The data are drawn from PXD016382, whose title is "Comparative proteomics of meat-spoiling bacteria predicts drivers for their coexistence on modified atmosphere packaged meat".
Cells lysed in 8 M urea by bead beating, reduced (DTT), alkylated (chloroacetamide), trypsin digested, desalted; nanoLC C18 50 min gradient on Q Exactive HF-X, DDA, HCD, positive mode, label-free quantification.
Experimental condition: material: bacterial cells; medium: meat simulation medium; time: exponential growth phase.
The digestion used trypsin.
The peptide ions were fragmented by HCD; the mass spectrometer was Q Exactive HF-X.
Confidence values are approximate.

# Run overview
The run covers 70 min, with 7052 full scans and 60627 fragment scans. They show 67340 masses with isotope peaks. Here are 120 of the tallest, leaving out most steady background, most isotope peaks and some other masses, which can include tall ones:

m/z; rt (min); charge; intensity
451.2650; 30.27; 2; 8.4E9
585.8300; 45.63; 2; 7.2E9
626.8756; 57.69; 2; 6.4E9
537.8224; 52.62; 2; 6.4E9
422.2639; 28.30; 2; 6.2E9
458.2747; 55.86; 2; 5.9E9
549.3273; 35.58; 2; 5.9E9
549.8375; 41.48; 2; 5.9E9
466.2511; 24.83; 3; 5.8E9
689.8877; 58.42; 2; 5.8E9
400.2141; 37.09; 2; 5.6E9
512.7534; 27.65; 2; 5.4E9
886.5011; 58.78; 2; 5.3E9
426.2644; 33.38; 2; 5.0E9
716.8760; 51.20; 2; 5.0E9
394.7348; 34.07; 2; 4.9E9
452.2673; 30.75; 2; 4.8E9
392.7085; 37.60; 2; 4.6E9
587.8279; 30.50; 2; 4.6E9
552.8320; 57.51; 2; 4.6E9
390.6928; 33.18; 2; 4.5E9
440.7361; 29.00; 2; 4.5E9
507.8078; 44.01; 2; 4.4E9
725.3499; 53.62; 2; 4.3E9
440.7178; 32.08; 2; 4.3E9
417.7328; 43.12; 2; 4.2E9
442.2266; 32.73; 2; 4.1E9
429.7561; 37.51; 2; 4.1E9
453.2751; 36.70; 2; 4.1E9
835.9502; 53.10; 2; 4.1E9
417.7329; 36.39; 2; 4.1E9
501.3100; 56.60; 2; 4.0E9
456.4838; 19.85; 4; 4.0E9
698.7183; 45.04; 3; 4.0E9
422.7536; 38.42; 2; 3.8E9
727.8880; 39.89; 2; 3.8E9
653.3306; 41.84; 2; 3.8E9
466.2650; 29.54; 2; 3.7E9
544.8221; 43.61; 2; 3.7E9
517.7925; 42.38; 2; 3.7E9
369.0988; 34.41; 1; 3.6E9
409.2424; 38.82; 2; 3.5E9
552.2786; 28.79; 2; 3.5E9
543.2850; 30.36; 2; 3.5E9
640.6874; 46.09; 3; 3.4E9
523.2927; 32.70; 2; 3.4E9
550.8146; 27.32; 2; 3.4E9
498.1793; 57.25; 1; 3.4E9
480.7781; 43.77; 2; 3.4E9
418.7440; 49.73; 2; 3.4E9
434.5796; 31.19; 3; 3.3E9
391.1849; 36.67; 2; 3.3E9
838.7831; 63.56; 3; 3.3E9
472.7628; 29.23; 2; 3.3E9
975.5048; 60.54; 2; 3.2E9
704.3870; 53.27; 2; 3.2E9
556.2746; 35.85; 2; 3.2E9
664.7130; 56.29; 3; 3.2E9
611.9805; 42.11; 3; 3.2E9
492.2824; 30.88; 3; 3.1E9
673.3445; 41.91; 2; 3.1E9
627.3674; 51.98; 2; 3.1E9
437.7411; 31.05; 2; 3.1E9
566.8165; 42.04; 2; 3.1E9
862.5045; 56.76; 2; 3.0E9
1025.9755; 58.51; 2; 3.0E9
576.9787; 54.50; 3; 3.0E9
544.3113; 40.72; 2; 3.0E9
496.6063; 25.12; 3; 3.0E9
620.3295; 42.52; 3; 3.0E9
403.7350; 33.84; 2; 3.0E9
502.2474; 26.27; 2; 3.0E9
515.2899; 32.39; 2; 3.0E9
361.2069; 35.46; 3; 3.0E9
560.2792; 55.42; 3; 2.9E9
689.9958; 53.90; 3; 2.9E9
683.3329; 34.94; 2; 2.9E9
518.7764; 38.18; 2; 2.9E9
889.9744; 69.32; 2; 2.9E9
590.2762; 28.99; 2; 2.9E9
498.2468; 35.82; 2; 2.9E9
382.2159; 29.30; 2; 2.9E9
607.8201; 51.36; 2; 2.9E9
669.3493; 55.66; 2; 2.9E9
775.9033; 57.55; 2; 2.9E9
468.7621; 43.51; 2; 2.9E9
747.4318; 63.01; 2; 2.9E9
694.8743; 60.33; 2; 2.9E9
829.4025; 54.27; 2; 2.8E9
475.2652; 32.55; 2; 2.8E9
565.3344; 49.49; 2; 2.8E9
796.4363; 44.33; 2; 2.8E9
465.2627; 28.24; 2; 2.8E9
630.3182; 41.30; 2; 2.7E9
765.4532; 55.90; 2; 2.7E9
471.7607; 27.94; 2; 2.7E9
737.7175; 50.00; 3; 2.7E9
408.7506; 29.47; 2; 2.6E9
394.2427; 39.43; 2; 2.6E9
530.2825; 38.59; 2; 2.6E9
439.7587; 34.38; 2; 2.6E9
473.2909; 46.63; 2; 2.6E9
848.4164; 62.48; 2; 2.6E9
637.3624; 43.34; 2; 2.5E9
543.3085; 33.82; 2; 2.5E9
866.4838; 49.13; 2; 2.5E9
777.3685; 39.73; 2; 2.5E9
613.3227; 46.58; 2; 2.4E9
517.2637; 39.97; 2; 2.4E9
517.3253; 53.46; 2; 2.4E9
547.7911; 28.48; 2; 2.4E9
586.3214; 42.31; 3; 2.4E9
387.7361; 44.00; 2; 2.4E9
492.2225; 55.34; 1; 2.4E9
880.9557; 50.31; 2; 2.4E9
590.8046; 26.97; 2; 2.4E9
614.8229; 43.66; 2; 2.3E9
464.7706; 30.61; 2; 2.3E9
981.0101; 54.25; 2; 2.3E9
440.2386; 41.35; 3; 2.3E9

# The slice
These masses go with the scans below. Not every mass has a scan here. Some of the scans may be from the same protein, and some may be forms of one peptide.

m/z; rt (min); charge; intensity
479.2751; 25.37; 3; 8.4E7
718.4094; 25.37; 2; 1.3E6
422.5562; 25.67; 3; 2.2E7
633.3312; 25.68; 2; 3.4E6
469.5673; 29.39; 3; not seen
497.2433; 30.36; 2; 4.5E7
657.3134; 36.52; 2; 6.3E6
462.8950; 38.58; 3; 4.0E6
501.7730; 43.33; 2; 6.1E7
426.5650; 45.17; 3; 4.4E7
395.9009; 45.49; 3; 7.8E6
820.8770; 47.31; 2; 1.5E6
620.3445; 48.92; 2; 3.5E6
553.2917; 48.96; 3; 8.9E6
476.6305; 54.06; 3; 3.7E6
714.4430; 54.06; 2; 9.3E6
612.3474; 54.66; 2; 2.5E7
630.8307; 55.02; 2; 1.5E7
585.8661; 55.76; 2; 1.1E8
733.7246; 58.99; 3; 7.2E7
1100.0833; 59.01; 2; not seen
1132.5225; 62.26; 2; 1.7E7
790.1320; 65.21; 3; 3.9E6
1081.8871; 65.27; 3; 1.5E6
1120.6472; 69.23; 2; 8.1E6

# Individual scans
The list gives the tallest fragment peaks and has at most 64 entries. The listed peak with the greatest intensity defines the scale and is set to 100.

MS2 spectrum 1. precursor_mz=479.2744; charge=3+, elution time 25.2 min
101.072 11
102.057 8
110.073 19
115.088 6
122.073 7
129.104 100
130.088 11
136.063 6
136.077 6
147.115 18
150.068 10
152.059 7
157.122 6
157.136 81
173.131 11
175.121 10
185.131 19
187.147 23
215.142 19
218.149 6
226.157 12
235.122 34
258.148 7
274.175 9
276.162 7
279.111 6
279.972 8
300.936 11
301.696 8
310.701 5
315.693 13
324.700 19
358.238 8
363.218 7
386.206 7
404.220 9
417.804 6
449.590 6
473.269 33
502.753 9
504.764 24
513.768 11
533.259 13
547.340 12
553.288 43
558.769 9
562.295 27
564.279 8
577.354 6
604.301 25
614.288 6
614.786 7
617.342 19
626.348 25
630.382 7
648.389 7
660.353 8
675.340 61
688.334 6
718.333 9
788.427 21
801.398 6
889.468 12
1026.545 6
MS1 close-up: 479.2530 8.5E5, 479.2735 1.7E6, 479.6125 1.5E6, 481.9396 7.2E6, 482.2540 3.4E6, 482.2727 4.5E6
Proposed peptide: ALKPHTLAAEQEK [99%]
From: Oligopeptidase F (pepF, A0AB35FY78)
Annotation: 101.072 = Q immonium, 102.057 = E immonium, 110.073 = H immonium, 129.104 = y1-18, 130.088 = y1-17, 147.115 = y1, 157.136 = a2, 185.131 = b2, 187.147 = TL-28 internal, 215.142 = TL internal, 226.157 = KP internal, 235.122 = PH internal, 258.148 = y2-18, 274.175 = b5^2+, 276.162 = y2, 315.693 = b6-18^2+, 324.700 = b6^2+, 363.218 = KPH internal, 386.206 = y3-18, 404.220 = y3, 473.269 = parent-18^3+, 504.764 = y9-18^2+, 513.768 = y9^2+, 533.259 = y4, 547.340 = b5, 553.288 = y10-18^2+, 562.295 = y10^2+, 604.301 = y5, 617.342 = y11-18^2+, 626.348 = y11^2+, 630.382 = b6-18, 648.389 = b6, 675.340 = y6, 788.427 = y7, 889.468 = y8, 1026.545 = y9

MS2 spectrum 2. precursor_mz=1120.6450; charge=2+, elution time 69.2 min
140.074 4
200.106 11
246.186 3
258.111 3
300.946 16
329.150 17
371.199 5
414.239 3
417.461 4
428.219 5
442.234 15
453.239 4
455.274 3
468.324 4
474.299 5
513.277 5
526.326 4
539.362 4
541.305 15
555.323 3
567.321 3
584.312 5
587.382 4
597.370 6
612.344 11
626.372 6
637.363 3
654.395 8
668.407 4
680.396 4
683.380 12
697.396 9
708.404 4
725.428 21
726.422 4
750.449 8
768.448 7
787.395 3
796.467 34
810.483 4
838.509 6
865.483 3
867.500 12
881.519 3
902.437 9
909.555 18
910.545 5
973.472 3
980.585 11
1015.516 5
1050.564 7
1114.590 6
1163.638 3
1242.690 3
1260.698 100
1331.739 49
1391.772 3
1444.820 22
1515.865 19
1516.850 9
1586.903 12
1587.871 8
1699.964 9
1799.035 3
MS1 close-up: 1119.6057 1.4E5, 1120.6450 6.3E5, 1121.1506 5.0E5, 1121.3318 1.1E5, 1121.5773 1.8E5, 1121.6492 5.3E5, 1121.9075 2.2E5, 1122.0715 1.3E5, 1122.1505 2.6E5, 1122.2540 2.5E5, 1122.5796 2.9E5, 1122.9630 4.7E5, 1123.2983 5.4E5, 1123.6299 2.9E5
Proposed peptide: AQEIVLAALAPLGQDYLDIVK [99%]
From: Oligopeptidase F (pepF, A0AB35FY78)
Annotation: 200.106 = b2, 246.186 = y2, 258.111 = QE internal, 329.150 = b3, 371.199 = QEI internal, 414.239 = a4, 442.234 = b4, 474.299 = y4, 541.305 = b5, 587.382 = y5, 637.363 = b6-17, 654.395 = b6, 708.404 = b7-17, 725.428 = b7, 750.449 = y6, 796.467 = b8, 865.483 = y7, 909.555 = b9, 980.585 = b10, 1050.564 = y9, 1163.638 = y10, 1242.690 = y11-18, 1260.698 = y11, 1331.739 = y12, 1444.820 = y13, 1515.865 = y14, 1586.903 = y15, 1699.964 = y16, 1799.035 = y17

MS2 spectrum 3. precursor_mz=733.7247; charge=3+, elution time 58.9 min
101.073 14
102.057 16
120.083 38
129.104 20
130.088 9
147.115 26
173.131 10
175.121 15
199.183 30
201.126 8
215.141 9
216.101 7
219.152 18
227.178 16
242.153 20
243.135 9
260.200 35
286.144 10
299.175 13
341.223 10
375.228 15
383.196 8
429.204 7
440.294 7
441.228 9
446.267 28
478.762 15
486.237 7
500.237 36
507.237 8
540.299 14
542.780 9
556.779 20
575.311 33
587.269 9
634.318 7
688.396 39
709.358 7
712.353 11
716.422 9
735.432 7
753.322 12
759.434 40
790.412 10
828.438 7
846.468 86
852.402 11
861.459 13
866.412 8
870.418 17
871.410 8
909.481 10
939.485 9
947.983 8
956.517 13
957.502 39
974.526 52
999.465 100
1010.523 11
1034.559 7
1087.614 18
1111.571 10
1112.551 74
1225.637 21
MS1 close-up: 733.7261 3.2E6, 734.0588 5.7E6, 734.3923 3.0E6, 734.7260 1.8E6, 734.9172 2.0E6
Proposed peptide: FVGHVGDSAELLQSALEADLK [99%]
From: Oligopeptidase F (pepF, A0AB35FY78)
Annotation: 101.073 = Q immonium, 102.057 = E immonium, 120.083 = F immonium, 129.104 = y1-18, 130.088 = y1-17, 147.115 = y1, 199.183 = LL-28 internal, 215.141 = EL-28 internal, 216.101 = QS internal, 219.152 = a2, 227.178 = LL internal, 242.153 = LQ internal, 243.135 = EL internal, 260.200 = y2, 375.228 = y3, 429.204 = LEAD internal, 441.228 = b4, 446.267 = y4, 478.762 = y9-18^2+, 500.237 = b10^2+, 540.299 = b5, 556.779 = b11^2+, 575.311 = y5, 688.396 = y6, 712.353 = b7, 759.434 = y7, 846.468 = y8, 870.418 = b9, 956.517 = y9-18, 957.502 = y9-17, 974.526 = y9, 999.465 = b10, 1087.614 = y10, 1112.551 = b11, 1225.637 = b12

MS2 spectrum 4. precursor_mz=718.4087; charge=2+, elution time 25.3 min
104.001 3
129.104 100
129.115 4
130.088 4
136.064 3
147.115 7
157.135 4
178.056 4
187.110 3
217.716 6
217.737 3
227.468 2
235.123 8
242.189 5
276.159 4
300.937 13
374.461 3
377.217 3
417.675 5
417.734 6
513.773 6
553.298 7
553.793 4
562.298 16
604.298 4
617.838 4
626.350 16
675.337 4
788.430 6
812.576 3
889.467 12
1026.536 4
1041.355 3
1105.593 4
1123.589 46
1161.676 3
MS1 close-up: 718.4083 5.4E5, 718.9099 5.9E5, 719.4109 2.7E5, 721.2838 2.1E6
The same neutral mass as scan 1, in a different charge state and at about the same time. The peaks in common include scan 1's y5, y6, y7, y8, y9, y9^2+, y10^2+ and y11^2+.
Proposed peptide: ALKPHTLAAEQEK [99%]
From: Oligopeptidase F (pepF, A0AB35FY78)
Annotation: 129.104 = y1-18, 130.088 = y1-17, 147.115 = y1, 157.135 = a2, 276.159 = y2, 513.773 = y9^2+, 553.298 = y10-18^2+, 553.793 = y10-17^2+, 562.298 = y10^2+, 604.298 = y5, 617.838 = y11-17^2+, 626.350 = y11^2+, 675.337 = y6, 788.430 = y7, 889.467 = y8, 1026.536 = y9, 1105.593 = y10-18, 1123.589 = y10

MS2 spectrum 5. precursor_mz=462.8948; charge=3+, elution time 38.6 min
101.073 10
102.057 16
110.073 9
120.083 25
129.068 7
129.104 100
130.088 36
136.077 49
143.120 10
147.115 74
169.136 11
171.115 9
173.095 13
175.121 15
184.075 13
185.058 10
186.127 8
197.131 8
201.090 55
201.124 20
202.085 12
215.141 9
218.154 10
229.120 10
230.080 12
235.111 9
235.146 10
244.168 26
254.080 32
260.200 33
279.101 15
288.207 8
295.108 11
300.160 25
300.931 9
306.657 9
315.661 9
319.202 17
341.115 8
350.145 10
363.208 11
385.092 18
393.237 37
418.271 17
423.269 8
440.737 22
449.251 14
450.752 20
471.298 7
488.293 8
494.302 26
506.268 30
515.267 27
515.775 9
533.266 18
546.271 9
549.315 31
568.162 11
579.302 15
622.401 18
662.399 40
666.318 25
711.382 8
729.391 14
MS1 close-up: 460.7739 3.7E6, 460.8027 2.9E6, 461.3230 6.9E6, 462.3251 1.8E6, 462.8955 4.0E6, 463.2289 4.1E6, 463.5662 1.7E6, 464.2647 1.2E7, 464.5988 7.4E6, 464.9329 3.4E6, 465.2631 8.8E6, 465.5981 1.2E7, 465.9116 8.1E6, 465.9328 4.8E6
Proposed peptide: NDGAEDYKAYLK [99%]
From: Oligopeptidase F (pepF, A0AB35FY78)
Annotation: 102.057 = E immonium, 129.104 = y1-18, 130.088 = y1-17, 136.077 = Y immonium, 147.115 = y1, 202.085 = a2, 230.080 = b2, 260.200 = y2, 341.115 = b4-17, 363.208 = YKA internal, 393.237 = y6^2+, 423.269 = y3, 450.752 = y7^2+, 494.302 = y4, 506.268 = y8-18^2+, 515.267 = y8^2+, 579.302 = y10^2+, 622.401 = y5

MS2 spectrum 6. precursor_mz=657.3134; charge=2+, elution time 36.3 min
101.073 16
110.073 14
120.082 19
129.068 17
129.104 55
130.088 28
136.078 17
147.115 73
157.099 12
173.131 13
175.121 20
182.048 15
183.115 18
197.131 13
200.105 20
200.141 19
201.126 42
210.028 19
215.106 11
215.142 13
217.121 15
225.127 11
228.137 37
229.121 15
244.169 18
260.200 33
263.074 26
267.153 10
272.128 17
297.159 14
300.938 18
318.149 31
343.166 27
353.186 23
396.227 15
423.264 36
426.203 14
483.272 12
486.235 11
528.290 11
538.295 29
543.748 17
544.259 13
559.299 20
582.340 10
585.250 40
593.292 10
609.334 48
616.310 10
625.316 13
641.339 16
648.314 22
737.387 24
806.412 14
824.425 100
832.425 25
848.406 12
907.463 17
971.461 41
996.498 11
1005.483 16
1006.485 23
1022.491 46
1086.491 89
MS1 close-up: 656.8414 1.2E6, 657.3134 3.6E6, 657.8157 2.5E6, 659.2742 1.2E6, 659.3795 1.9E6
Proposed peptide: AGVDM(ox)SQADYLK [99%]
From: Oligopeptidase F (pepF, A0AB35FY78)
Annotation: 101.073 = a2, 129.068 = b2, 129.104 = y1-18, 130.088 = y1-17, 136.078 = Y immonium, 147.115 = y1, 157.099 = GV internal, 200.105 = QA internal, 200.141 = a3, 215.106 = VD internal, 228.137 = b3, 260.200 = y2, 263.074 = DM(ox) internal, 272.128 = GVD internal, 343.166 = b4, 423.264 = y3, 426.203 = b5-64, 486.235 = y8^2+, 538.295 = y4, 543.748 = y9^2+, 609.334 = y5, 625.316 = parent-64^2+, 648.314 = parent-18^2+, 737.387 = y6, 806.412 = y7-18, 824.425 = y7, 907.463 = y8-64, 971.461 = y8, 1022.491 = y9-64, 1086.491 = y9

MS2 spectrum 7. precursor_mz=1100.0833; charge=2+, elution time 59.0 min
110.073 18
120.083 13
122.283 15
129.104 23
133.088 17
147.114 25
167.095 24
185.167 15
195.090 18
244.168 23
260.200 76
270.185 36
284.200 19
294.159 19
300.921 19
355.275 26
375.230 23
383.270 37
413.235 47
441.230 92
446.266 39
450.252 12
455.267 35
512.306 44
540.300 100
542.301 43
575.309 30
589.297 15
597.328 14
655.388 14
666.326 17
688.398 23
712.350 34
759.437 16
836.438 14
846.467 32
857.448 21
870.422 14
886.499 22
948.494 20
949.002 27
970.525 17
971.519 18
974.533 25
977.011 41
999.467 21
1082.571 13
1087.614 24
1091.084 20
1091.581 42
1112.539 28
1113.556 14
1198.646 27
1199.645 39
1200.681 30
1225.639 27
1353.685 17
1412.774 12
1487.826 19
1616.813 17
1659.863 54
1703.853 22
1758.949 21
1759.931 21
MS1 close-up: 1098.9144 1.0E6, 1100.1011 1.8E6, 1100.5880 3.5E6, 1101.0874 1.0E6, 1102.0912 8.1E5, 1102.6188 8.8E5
The same neutral mass as scan 3, in a different charge state and at about the same time. The peaks in common include scan 3's y3, y4, y5, y6, y7, y8, y9 and y10.
Proposed peptide: FVGHVGDSAELLQSALEADLK [99%]
From: Oligopeptidase F (pepF, A0AB35FY78)
Annotation: 110.073 = H immonium, 120.083 = F immonium, 129.104 = y1-18, 147.114 = y1, 167.095 = GH-28 internal, 195.090 = GH internal, 260.200 = y2, 294.159 = VGH internal, 375.230 = y3, 413.235 = a4, 441.230 = b4, 446.266 = y4, 512.306 = a5, 540.300 = b5, 575.309 = y5, 597.328 = b6, 688.398 = y6, 712.350 = b7, 759.437 = y7, 846.467 = y8, 870.422 = b9, 948.494 = y18^2+, 949.002 = y18^2+ M+1, 974.533 = y9, 977.011 = y19^2+, 999.467 = b10, 1087.614 = y10, 1091.084 = parent-18^2+, 1091.581 = parent-18^2+ M+1, 1225.639 = b12, 1353.685 = b13, 1487.826 = y14, 1659.863 = y16, 1758.949 = y17

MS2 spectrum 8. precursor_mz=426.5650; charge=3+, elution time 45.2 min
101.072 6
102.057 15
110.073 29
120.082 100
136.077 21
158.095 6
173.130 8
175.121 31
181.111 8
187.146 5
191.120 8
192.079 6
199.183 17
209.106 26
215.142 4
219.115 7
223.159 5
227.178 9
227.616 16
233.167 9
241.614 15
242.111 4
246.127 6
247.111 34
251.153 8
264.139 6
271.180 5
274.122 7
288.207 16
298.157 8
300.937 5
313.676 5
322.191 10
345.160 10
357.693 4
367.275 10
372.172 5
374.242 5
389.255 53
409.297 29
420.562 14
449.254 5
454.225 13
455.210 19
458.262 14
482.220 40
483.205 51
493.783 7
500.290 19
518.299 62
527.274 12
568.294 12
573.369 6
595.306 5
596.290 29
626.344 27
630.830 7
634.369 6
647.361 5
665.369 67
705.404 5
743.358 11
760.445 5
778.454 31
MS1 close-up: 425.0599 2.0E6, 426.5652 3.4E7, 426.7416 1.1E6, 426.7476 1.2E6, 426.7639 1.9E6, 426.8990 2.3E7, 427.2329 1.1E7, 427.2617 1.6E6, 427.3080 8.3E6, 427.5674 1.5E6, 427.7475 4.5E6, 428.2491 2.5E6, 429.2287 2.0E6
Proposed peptide: QYAHLFETLR [99%]
From: Oligopeptidase F (pepF, A0AB35FY78)
Annotation: 101.072 = a1, 102.057 = E immonium, 110.073 = H immonium, 120.082 = F immonium, 136.077 = Y immonium, 158.095 = y1-17, 175.121 = y1, 181.111 = AH-28 internal, 187.146 = TL-28 internal, 209.106 = AH internal, 215.142 = TL internal, 223.159 = HL-28 internal, 241.614 = b4-18^2+, 251.153 = HL internal, 264.139 = a2, 271.180 = y2-17, 274.122 = b2-18, 288.207 = y2, 298.157 = b5-18^2+, 322.191 = AHL internal, 345.160 = b3-18, 372.172 = YAH internal, 389.255 = y3, 420.562 = parent-18^3+, 449.254 = y7-18^2+, 458.262 = y7^2+, 482.220 = b4-18, 483.205 = b4-17, 493.783 = y8^2+, 500.290 = y4-18, 518.299 = y4, 595.306 = b5-18, 596.290 = b5-17, 647.361 = y5-18, 665.369 = y5, 743.358 = b6-17, 760.445 = y6-18, 778.454 = y6

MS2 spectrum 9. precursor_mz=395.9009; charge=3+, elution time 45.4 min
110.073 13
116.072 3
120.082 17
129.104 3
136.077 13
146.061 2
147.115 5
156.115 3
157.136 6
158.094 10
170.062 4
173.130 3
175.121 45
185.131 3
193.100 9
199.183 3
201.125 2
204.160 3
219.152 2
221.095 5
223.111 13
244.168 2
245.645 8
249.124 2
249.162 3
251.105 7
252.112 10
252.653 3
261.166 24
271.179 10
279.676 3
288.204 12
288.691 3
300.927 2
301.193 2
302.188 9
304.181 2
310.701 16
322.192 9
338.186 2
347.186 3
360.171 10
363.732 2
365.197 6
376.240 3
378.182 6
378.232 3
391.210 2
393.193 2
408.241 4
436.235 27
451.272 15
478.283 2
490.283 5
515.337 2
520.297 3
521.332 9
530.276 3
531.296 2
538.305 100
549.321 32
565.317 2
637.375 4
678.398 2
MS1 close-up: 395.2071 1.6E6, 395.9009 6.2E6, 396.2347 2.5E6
Proposed peptide: AIHNLVSYLR [99%]
From: MarR family transcriptional regulator (KII88_02145, A0AB35FYE4)
Annotation: 110.073 = H immonium, 136.077 = Y immonium, 157.136 = a2, 158.094 = y1-17, 175.121 = y1, 185.131 = b2, 223.111 = SY-28 internal, 251.105 = SY internal, 252.112 = HN internal, 271.179 = y2-17, 288.204 = y2, 304.181 = b3-18, 322.192 = b3, 365.197 = IHN internal, 408.241 = a4, 436.235 = b4, 451.272 = y3, 478.283 = IHNL internal, 520.297 = y4-18, 538.305 = y4, 549.321 = b5, 637.375 = y5

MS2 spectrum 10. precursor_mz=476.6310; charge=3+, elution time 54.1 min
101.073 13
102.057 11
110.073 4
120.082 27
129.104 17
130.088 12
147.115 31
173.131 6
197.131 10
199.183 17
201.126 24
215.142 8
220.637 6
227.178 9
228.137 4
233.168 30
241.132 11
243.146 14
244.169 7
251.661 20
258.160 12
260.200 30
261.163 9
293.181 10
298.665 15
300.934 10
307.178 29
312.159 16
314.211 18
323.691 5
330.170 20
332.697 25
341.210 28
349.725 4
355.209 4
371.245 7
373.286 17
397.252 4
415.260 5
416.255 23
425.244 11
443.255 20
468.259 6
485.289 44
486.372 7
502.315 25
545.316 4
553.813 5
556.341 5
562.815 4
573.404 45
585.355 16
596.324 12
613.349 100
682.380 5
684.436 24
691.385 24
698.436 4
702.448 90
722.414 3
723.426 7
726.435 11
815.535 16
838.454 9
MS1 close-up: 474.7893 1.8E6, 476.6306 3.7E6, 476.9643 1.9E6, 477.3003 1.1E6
Proposed peptide: TRLNQLESLLIK [99%]
From: Oligopeptidase F (pepF, A0AB35FY78)
Annotation: 101.073 = Q immonium, 102.057 = E immonium, 129.104 = y1-18, 130.088 = y1-17, 147.115 = y1, 173.131 = SL-28 internal, 199.183 = LL-28 internal, 201.126 = SL internal, 227.178 = LL internal, 228.137 = LN internal, 241.132 = b2-17, 243.146 = b4^2+, 258.160 = b2, 260.200 = y2, 298.665 = b5-17^2+, 307.178 = b5^2+, 312.159 = LES-18 internal, 314.211 = SLL internal, 330.170 = LES internal, 355.209 = b6-17^2+, 371.245 = b3, 373.286 = y3, 443.255 = LESL internal, 468.259 = b4-17, 485.289 = b4, 486.372 = y4, 573.404 = y5, 585.355 = a5, 596.324 = b5-17, 613.349 = b5, 684.436 = y6-18, 698.436 = a6, 702.448 = y6, 726.435 = b6, 815.535 = y7, 838.454 = b7-17

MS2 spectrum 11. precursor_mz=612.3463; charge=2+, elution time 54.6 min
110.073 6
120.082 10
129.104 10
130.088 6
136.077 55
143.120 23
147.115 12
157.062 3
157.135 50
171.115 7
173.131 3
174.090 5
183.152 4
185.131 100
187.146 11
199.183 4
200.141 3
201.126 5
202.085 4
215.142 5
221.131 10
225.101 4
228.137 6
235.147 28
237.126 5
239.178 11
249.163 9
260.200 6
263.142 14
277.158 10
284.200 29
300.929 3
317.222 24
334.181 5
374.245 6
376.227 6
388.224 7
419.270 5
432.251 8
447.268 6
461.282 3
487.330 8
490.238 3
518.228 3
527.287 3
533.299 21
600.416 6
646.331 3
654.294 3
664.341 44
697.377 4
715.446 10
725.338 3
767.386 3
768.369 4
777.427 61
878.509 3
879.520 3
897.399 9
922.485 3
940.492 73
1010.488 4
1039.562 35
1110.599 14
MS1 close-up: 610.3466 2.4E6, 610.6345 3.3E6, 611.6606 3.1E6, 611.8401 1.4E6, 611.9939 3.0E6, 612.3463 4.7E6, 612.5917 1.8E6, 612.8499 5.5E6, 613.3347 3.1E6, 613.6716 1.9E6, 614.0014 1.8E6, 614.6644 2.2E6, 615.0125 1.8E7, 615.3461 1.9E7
Proposed peptide: LAVYLMTDGLK [99%]
From: Oligopeptidase F (pepF, A0AB35FY78)
Annotation: 129.104 = y1-18, 130.088 = y1-17, 136.077 = Y immonium, 143.120 = AV-28 internal, 147.115 = y1, 157.135 = a2, 171.115 = AV internal, 185.131 = b2, 235.147 = VY-28 internal, 249.163 = YL-28 internal, 260.200 = y2, 263.142 = VY internal, 277.158 = YL internal, 284.200 = b3, 317.222 = y3, 334.181 = AVY internal, 376.227 = VYL internal, 419.270 = a4, 432.251 = y4, 447.268 = b4, 533.299 = y5, 646.331 = y6-18, 664.341 = y6, 777.427 = y7, 922.485 = y8-18, 940.492 = y8, 1039.562 = y9, 1110.599 = y10

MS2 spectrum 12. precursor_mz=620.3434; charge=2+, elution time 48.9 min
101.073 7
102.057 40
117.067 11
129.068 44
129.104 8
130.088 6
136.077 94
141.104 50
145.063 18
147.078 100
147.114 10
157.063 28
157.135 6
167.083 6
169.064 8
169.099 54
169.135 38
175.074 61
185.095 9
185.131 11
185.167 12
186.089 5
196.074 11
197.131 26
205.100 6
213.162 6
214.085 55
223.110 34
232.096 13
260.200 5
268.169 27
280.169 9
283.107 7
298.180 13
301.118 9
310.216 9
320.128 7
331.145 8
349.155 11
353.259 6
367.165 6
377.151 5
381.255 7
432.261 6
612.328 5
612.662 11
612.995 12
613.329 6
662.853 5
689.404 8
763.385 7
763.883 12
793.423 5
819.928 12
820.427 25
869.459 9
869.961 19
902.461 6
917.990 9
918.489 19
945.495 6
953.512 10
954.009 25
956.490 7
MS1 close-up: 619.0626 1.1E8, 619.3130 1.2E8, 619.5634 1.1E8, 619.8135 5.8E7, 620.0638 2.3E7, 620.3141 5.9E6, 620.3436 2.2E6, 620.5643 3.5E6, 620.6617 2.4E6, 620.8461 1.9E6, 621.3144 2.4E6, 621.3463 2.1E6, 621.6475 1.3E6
Against scan 11, this peptide measures about 15.99 Da heavier. Recurring here: that scan's b2, y1 and y2. Moved by the same mass: that scan's y7 to 793.423, y8 to 956.490.
Proposed peptide: LAVYLM(ox)TDGLK [90%]
From: Oligopeptidase F (pepF, A0AB35FY78)
Annotation: 129.104 = y1-18, 130.088 = y1-17, 136.077 = Y immonium, 147.114 = y1, 157.135 = a2, 185.131 = b2, 260.200 = y2, 793.423 = y7, 956.490 = y8

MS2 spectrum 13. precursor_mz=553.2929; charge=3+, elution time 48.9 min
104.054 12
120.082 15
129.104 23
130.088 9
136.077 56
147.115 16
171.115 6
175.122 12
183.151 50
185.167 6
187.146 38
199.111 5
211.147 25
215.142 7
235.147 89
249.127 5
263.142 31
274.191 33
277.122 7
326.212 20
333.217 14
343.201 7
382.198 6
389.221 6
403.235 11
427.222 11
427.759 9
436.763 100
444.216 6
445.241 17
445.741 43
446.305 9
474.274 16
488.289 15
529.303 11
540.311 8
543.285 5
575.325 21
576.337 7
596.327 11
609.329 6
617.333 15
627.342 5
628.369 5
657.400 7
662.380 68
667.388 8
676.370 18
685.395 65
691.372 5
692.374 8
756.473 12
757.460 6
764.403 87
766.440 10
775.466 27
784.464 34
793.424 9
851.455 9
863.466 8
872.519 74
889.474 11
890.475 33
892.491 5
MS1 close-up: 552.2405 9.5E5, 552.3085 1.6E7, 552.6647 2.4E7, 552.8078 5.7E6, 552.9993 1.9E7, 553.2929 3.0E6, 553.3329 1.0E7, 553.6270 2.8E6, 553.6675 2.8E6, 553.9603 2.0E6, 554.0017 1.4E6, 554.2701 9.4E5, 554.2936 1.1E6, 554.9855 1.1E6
Proposed peptide: MIHLTPSAMTTAIDR [90%]
From: MarR family transcriptional regulator (KII88_02145, A0AB35FYE4)
Annotation: 104.054 = M immonium, 175.122 = y1, 382.198 = b3, 403.235 = y3, 474.274 = y4, 575.325 = y5, 596.327 = b5, 676.370 = y6, 851.455 = b8
Likely co-fragmented peptide: KIAESVGVPLSEISVK (3+, m/z 552.66): 147.115 = y1, 333.217 = y3, 446.305 = y4, 529.303 = b5, 662.380 = y6, 685.395 = b7, 775.466 = y7, 784.464 = b8, 872.519 = y8

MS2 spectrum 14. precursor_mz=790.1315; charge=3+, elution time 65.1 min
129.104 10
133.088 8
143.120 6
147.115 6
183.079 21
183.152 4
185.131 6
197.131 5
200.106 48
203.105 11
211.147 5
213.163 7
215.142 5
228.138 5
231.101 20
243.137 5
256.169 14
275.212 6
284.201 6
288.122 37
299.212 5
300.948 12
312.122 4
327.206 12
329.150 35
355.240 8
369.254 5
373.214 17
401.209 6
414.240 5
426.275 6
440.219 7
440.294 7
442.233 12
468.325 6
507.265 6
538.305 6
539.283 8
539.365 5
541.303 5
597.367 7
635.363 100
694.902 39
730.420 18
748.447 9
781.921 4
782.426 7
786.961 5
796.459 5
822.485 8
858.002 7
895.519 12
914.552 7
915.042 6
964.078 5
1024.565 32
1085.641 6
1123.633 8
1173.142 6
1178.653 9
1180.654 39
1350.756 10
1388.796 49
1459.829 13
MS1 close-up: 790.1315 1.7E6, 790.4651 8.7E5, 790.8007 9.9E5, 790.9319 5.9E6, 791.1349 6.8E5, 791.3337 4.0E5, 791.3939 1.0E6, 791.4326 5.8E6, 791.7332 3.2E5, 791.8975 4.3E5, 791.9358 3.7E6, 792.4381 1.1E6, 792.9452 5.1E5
Against scan 2, this peptide measures about 128.10 Da heavier. Shared peaks include scan 2's b2, b3, b4, b5 and b8. Moved by the same mass: that scan's y9 to 1178.653 (y10 here), y11 to 1388.796 (y12 here), y12 to 1459.829 (y13 here).
Proposed peptide: AQEIVLAALAPLGQDYLDIVKK [99%]
From: Oligopeptidase F (pepF, A0AB35FY78)
Annotation: 129.104 = y1-18, 147.115 = y1, 183.079 = b2-17, 200.106 = b2, 256.169 = LAA internal, 275.212 = y2, 284.201 = VLA internal, 312.122 = b3-17, 327.206 = AALA internal, 329.150 = b3, 355.240 = VLAA internal, 369.254 = LAAL internal, 414.240 = a4, 442.233 = b4, 541.303 = b5, 694.902 = y12^2+, 730.420 = y13^2+, 786.961 = y14^2+, 796.459 = b8, 822.485 = y15^2+, 858.002 = y16^2+, 914.552 = y17^2+, 964.078 = y18^2+, 1178.653 = y10, 1388.796 = y12, 1459.829 = y13
Likely co-fragmented peptide: TEGIGVEFIPPFFK (2+, m/z 790.93): 231.101 = b2, 288.122 = b3, 401.209 = b4, 538.305 = y4, 635.363 = y5, 748.447 = y6, 895.519 = y7, 1024.565 = y8, 1123.633 = y9, 1180.654 = y10, 1350.756 = y12

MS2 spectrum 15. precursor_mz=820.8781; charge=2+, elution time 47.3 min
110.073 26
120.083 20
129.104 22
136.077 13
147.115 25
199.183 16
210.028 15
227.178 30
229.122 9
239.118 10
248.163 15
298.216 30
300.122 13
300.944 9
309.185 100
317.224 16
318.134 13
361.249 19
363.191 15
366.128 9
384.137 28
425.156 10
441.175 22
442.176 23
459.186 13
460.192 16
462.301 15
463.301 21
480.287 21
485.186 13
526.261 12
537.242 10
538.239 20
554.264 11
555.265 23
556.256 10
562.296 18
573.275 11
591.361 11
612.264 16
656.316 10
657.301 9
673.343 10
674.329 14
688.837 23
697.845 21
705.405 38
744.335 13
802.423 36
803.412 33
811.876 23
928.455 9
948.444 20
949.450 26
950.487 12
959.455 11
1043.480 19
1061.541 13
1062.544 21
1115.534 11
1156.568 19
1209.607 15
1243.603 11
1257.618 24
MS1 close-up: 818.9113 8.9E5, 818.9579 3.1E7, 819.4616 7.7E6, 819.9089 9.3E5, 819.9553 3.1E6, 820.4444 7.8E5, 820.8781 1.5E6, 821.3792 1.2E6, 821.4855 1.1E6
Proposed peptide: DMHTIDAISMYSEK [99%]
From: MarR family transcriptional regulator (KII88_02145, A0AB35FYE4)
Annotation: 110.073 = H immonium, 129.104 = y1-18, 136.077 = Y immonium, 147.115 = y1, 363.191 = y3, 366.128 = b3-18, 384.137 = b3, 485.186 = b4, 526.261 = y4, 657.301 = y5, 688.837 = y12-18^2+, 697.845 = y12^2+, 744.335 = y6, 811.876 = parent-18^2+, 928.455 = y8, 1043.480 = y9, 1156.568 = y10, 1257.618 = y11

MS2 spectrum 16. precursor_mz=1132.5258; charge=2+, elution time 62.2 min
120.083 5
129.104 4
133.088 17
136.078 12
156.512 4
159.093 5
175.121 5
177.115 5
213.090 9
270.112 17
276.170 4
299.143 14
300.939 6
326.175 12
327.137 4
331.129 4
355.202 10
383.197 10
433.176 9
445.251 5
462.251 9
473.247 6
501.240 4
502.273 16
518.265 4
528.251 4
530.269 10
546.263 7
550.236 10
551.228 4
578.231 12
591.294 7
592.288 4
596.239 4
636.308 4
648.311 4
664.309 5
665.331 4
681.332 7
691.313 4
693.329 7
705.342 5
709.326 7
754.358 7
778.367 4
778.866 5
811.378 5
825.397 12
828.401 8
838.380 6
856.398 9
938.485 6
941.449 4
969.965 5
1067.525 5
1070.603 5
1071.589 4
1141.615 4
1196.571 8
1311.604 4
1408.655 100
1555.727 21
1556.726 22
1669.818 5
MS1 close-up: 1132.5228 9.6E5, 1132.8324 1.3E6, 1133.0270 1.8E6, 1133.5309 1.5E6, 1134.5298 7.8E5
Proposed peptide: YYGPDLFPDEEIAYEWTR [99%]
From: Oligopeptidase F (pepF, A0AB35FY78)
Annotation: 120.083 = F immonium, 136.078 = Y immonium, 159.093 = W immonium, 175.121 = y1, 213.090 = PD internal, 270.112 = GPD internal, 276.170 = y2, 299.143 = a2, 326.175 = PDL internal, 327.137 = b2, 383.197 = GPDL internal, 433.176 = YGPD internal, 462.251 = y3, 473.247 = PDLF internal, 550.236 = AYEW internal, 578.231 = b5-18, 591.294 = y4, 596.239 = b5, 681.332 = a6, 691.313 = b6-18, 709.326 = b6, 754.358 = y5, 778.367 = y12^2+, 778.866 = y12^2+ M+1, 825.397 = y6, 828.401 = a7, 838.380 = b7-18, 856.398 = b7, 938.485 = y7, 1067.525 = y8, 1196.571 = y9, 1311.604 = y10, 1408.655 = y11, 1555.727 = y12, 1556.726 = y12 M+1

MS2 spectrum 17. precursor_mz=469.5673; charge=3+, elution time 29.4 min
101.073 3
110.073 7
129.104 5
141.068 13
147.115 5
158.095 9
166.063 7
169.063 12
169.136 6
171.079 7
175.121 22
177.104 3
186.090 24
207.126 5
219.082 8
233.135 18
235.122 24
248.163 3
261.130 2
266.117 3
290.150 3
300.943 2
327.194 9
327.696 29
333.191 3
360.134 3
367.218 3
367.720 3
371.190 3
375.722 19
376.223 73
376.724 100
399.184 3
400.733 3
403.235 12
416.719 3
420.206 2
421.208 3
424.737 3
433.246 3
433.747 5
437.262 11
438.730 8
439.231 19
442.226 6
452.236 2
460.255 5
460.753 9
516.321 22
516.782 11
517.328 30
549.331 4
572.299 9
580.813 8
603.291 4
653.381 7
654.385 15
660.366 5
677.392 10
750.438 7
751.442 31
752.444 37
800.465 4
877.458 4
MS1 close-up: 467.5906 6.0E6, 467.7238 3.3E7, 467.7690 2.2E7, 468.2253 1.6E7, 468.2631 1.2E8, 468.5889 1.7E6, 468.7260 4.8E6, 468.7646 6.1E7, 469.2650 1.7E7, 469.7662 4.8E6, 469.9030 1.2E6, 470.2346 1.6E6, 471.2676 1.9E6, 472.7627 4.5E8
Proposed peptide: DMQGSEVETVRR [40%]
From: MarR family transcriptional regulator (KII88_02145, A0AB35FYE4), if the peptide is right
Annotation: 158.095 = y1-17, 175.121 = y1, 219.082 = a2, 516.782 = y9^2+, 572.299 = y10-17^2+, 580.813 = y10^2+, 660.366 = y5

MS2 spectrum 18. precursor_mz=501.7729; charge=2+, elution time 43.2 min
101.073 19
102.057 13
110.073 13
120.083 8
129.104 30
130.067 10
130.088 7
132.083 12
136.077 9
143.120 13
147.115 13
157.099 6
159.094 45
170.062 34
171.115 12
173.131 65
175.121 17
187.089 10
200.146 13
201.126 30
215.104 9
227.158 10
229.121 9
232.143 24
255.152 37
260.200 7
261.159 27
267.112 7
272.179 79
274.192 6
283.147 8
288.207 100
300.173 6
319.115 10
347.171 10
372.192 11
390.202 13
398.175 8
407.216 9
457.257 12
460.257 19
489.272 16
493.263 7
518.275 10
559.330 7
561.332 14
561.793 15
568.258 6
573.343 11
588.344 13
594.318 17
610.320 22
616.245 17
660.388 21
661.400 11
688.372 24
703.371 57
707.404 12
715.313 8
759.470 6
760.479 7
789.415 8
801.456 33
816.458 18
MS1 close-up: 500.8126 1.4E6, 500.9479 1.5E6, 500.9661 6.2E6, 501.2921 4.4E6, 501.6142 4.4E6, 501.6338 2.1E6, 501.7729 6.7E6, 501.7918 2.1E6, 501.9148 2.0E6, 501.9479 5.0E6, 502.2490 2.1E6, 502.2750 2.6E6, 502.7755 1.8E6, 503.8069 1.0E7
Proposed peptide: WIDVVENK [99%]
From: Oligopeptidase F (pepF, A0AB35FY78)
Annotation: 102.057 = E immonium, 129.104 = y1-18, 130.088 = y1-17, 147.115 = y1, 159.094 = W immonium, 261.159 = y2, 272.179 = a2, 300.173 = b2, 372.192 = y3-18, 390.202 = y3, 489.272 = y4, 493.263 = parent-17^2+, 588.344 = y5, 703.371 = y6, 816.458 = y7
Likely co-fragmented peptide: HEGYEVETVLDGR (3+, m/z 501.91): 175.121 = y1, 232.143 = y2, 267.112 = b2, 347.171 = y3, 460.257 = y4, 559.330 = y5, 616.245 = b5, 715.313 = b6, 789.415 = y7

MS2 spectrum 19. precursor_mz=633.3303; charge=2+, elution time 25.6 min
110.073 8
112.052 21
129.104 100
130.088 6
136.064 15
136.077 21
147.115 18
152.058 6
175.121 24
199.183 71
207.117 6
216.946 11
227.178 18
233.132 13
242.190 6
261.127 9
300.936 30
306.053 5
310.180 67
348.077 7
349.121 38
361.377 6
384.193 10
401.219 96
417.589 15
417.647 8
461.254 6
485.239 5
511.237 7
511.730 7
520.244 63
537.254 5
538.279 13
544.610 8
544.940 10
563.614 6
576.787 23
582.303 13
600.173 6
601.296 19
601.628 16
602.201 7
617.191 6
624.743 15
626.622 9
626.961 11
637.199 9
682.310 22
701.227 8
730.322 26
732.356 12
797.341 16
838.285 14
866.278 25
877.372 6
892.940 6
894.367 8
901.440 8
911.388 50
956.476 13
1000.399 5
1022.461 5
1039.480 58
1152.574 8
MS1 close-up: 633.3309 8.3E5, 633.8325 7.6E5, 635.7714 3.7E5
Proposed peptide: IIKNDGAEDYK [99%]
From: Oligopeptidase F (pepF, A0AB35FY78)
Annotation: 129.104 = y1-18, 130.088 = y1-17, 136.077 = Y immonium, 147.115 = y1, 199.183 = a2, 227.178 = b2, 310.180 = y2, 511.237 = y9-18^2+, 511.730 = y9-17^2+, 520.244 = y9^2+, 576.787 = y10^2+, 682.310 = y6, 797.341 = y7, 894.367 = y8-17, 911.388 = y8, 956.476 = b9, 1022.461 = y9-17, 1039.480 = y9, 1152.574 = y10

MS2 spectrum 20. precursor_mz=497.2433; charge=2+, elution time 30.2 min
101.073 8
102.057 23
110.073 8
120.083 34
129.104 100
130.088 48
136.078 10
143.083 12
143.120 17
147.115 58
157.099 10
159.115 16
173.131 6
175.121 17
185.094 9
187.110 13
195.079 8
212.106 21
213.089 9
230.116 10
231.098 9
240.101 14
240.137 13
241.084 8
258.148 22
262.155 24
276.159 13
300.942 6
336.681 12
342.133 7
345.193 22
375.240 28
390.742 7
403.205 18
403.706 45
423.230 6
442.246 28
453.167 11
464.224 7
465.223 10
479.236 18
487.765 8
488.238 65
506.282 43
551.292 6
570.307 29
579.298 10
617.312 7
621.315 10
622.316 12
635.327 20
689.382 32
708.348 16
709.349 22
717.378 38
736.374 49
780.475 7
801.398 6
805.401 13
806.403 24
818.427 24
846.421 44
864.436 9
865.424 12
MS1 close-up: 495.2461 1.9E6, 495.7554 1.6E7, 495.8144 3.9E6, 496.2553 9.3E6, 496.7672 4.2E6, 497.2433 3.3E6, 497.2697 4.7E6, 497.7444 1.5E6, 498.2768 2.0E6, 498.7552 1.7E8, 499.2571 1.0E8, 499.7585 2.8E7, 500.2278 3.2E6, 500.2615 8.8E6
Proposed peptide: QETEMLSR [99%]
From: Oligopeptidase F (pepF, A0AB35FY78)
Annotation: 101.073 = a1, 102.057 = E immonium, 175.121 = y1, 230.116 = a2, 240.101 = b2-18, 241.084 = b2-17, 262.155 = y2, 342.133 = b3-17, 375.240 = y3, 488.238 = parent-18^2+, 506.282 = y4, 617.312 = y5-18, 635.327 = y5, 736.374 = y6, 865.424 = y7

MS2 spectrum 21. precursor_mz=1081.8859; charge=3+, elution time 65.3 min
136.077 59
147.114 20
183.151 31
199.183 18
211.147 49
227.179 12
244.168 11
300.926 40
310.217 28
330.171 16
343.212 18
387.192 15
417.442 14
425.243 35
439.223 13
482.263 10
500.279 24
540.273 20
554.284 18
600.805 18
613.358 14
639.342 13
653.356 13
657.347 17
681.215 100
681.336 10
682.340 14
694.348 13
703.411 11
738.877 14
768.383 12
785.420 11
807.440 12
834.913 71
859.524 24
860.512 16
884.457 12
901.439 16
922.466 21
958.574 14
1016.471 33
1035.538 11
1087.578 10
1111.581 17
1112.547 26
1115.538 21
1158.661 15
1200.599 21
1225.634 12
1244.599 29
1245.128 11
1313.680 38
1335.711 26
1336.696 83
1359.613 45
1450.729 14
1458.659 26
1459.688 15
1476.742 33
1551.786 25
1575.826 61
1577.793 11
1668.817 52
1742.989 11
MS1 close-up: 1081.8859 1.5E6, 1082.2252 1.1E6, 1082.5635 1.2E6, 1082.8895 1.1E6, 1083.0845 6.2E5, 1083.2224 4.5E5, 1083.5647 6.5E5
Proposed peptide: ILGVTDVHSYDLYVPLVDEVDFDVTYEK [99%]
From: Oligopeptidase F (pepF, A0AB35FY78)
Annotation: 136.077 = Y immonium, 147.114 = y1, 183.151 = PL-28 internal, 199.183 = a2, 211.147 = PL internal, 227.179 = b2, 310.217 = VPL internal, 425.243 = PLVD internal, 439.223 = y3, 540.273 = y4, 554.284 = PLVDE internal, 600.805 = b11^2+, 639.342 = y5, 653.356 = PLVDEV internal, 657.347 = b12^2+, 738.877 = b13^2+, 834.913 = y14^2+, 884.457 = y15^2+, 901.439 = y7, 1016.471 = y8, 1115.538 = y9, 1200.599 = b11, 1313.680 = b12, 1359.613 = y11, 1476.742 = b13, 1575.826 = b14, 1668.817 = y14
Likely co-fragmented peptide: GISELITNPGFINLDFADVK (2+, m/z 1082.09): 387.192 = b4, 500.279 = b5, 613.358 = b6, 694.348 = y6, 1335.711 = y12

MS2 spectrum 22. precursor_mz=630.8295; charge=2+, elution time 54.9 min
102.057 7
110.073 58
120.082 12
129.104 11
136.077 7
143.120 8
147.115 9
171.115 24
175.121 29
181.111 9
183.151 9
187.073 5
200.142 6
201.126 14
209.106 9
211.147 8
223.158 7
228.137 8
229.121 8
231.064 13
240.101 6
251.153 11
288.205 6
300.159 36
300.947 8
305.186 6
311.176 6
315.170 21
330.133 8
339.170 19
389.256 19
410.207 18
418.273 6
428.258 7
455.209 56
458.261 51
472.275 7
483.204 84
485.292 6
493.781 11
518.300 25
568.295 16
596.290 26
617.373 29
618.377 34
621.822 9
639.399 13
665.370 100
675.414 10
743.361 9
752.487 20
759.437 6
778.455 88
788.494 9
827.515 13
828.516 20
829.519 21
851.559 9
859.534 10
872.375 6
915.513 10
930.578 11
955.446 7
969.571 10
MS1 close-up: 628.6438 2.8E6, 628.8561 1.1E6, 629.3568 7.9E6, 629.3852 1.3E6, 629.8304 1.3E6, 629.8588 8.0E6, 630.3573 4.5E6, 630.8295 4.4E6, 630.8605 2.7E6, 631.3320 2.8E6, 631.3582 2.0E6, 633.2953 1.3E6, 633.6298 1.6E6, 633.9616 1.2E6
Compared with scan 8, this peptide measures about 17.03 Da lighter. Recurring here: that scan's y1, y2, y3, y4, y5, y6, y7^2+ and y8^2+.
Proposed peptide: (pyro)-QYAHLFETLR [99%]
From: Oligopeptidase F (pepF, A0AB35FY78)
Annotation: 102.057 = E immonium, 110.073 = H immonium, 120.082 = F immonium, 136.077 = Y immonium, 175.121 = y1, 181.111 = AH-28 internal, 209.106 = AH internal, 223.158 = HL-28 internal, 251.153 = HL internal, 288.205 = y2, 389.256 = y3, 455.209 = a4, 458.261 = y7^2+, 483.204 = b4, 493.781 = y8^2+, 518.300 = y4, 568.295 = a5, 596.290 = b5, 621.822 = parent-18^2+, 665.370 = y5, 743.361 = b6, 778.455 = y6, 915.513 = y7, 955.446 = b8-18

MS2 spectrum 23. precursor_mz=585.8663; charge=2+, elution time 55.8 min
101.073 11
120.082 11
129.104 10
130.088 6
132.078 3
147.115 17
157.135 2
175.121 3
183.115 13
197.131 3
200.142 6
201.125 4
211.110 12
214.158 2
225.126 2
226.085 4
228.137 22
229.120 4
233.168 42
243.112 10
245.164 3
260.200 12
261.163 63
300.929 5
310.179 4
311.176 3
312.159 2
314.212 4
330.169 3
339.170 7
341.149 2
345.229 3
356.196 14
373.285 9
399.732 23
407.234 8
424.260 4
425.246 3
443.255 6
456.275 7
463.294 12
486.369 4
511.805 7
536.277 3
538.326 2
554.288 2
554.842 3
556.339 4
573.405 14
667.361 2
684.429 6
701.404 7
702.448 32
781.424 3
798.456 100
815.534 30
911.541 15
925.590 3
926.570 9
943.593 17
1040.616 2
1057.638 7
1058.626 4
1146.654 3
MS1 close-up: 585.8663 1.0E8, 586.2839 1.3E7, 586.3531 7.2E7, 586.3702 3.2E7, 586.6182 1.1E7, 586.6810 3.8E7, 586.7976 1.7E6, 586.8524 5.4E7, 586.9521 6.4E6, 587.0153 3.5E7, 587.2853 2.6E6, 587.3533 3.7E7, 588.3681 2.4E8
Against scan 10, this peptide measures about 257.15 Da lighter. Recurring here: that scan's y1, y2, y3, y4, y5, y6 and y7. Moved by the same mass: scan 10's b4 to 228.137 (b2 here), b5 to 356.196 (b3 here).
Proposed peptide: LNQLESLLIK [99%]
From: Oligopeptidase F (pepF, A0AB35FY78)
Annotation: 101.073 = Q immonium, 129.104 = y1-18, 130.088 = y1-17, 147.115 = y1, 200.142 = a2, 211.110 = b2-17, 228.137 = b2, 260.200 = y2, 312.159 = LES-18 internal, 314.212 = SLL internal, 330.169 = LES internal, 339.170 = b3-17, 356.196 = b3, 373.285 = y3, 443.255 = LESL internal, 463.294 = y8-18^2+, 486.369 = y4, 573.405 = y5, 702.448 = y6, 781.424 = b7-17, 815.534 = y7, 925.590 = y8-18, 926.570 = y8-17, 943.593 = y8, 1040.616 = y9-17, 1057.638 = y9

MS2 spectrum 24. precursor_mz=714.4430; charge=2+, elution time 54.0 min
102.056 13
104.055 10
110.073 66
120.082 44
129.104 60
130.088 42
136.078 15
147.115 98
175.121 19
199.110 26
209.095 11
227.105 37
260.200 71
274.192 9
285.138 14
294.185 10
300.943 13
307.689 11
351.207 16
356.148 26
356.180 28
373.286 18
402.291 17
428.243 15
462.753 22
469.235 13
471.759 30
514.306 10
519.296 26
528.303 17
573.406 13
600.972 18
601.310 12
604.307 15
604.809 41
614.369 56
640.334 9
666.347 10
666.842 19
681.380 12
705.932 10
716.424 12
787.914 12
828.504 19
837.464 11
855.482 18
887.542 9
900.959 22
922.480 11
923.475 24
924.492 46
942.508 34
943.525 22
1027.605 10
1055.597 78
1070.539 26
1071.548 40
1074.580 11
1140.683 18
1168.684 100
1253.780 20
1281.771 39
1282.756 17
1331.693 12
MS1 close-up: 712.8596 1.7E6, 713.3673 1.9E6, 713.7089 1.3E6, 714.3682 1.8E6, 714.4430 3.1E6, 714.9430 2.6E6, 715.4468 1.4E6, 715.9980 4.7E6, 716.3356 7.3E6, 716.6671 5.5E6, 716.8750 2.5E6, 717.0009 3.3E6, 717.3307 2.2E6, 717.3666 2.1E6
Same neutral mass as scan 10, at another charge and at about the same time. The peaks in common include that scan's y1, y2, y3 and y5.
Proposed peptide: TRLNQLESLLIK [80%]
From: Oligopeptidase F (pepF, A0AB35FY78), if the peptide is right
Annotation: 102.056 = E immonium, 129.104 = y1-18, 130.088 = y1-17, 147.115 = y1, 260.200 = y2, 373.286 = y3, 428.243 = b7^2+, 462.753 = b8-18^2+, 471.759 = b8^2+, 519.296 = b9-18^2+, 528.303 = b9^2+, 573.406 = y5, 705.932 = parent-17^2+, 837.464 = b7-18, 855.482 = b7, 942.508 = b8, 1027.605 = a9, 1055.597 = b9, 1140.683 = a10, 1168.684 = b10, 1253.780 = a11, 1281.771 = b11

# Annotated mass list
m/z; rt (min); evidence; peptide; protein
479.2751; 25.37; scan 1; ALKPHTLAAEQEK; pepF
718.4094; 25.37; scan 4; ALKPHTLAAEQEK; pepF
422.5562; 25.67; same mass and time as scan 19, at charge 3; IIKNDGAEDYK; pepF
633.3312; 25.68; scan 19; IIKNDGAEDYK; pepF
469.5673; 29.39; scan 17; DMQGSEVETVRR (only a guess); MarR family transcriptional regulator (A0AB35FYE4), if the peptide is right
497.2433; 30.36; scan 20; QETEMLSR; pepF
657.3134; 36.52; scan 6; AGVDM(ox)SQADYLK; pepF
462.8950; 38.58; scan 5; NDGAEDYKAYLK; pepF
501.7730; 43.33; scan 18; WIDVVENK; pepF
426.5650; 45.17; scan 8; QYAHLFETLR; pepF
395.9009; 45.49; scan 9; AIHNLVSYLR; MarR family transcriptional regulator (A0AB35FYE4)
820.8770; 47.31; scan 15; DMHTIDAISMYSEK; MarR family transcriptional regulator (A0AB35FYE4)
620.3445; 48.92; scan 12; LAVYLM(ox)TDGLK; pepF
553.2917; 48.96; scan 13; MIHLTPSAMTTAIDR; MarR family transcriptional regulator (A0AB35FYE4)
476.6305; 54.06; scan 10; TRLNQLESLLIK; pepF
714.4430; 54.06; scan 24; TRLNQLESLLIK (uncertain); pepF, if the peptide is right
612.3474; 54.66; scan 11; LAVYLMTDGLK; pepF
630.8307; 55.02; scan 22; (pyro)-QYAHLFETLR; pepF
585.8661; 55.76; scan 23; LNQLESLLIK; pepF
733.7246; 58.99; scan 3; FVGHVGDSAELLQSALEADLK; pepF
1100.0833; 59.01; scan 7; FVGHVGDSAELLQSALEADLK; pepF
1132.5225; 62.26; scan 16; YYGPDLFPDEEIAYEWTR; pepF
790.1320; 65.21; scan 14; AQEIVLAALAPLGQDYLDIVKK; pepF
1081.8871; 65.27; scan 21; ILGVTDVHSYDLYVPLVDEVDFDVTYEK; pepF
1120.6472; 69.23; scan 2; AQEIVLAALAPLGQDYLDIVK; pepF

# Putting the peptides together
- Scans 1, 2, 3, 4, 5, 6, 7, 8, 10, 11, 12, 14, 16, 18, 19, 20, 21, 22 and 23: 15 peptides of Oligopeptidase F (pepF, A0AB35FY78). These scans cover residues 36-64, 122-155, 291-340, 346-353, 493-510, 537-551, 565-576 and 584-595 of its 595 residues. Scan 24 may belong here too.
- Scans 9, 13 and 15: 3 peptides of MarR family transcriptional regulator (KII88_02145, A0AB35FYE4). These scans cover residues 43-56, 64-78 and 138-147 of its 159 residues. Scan 17 may belong here too.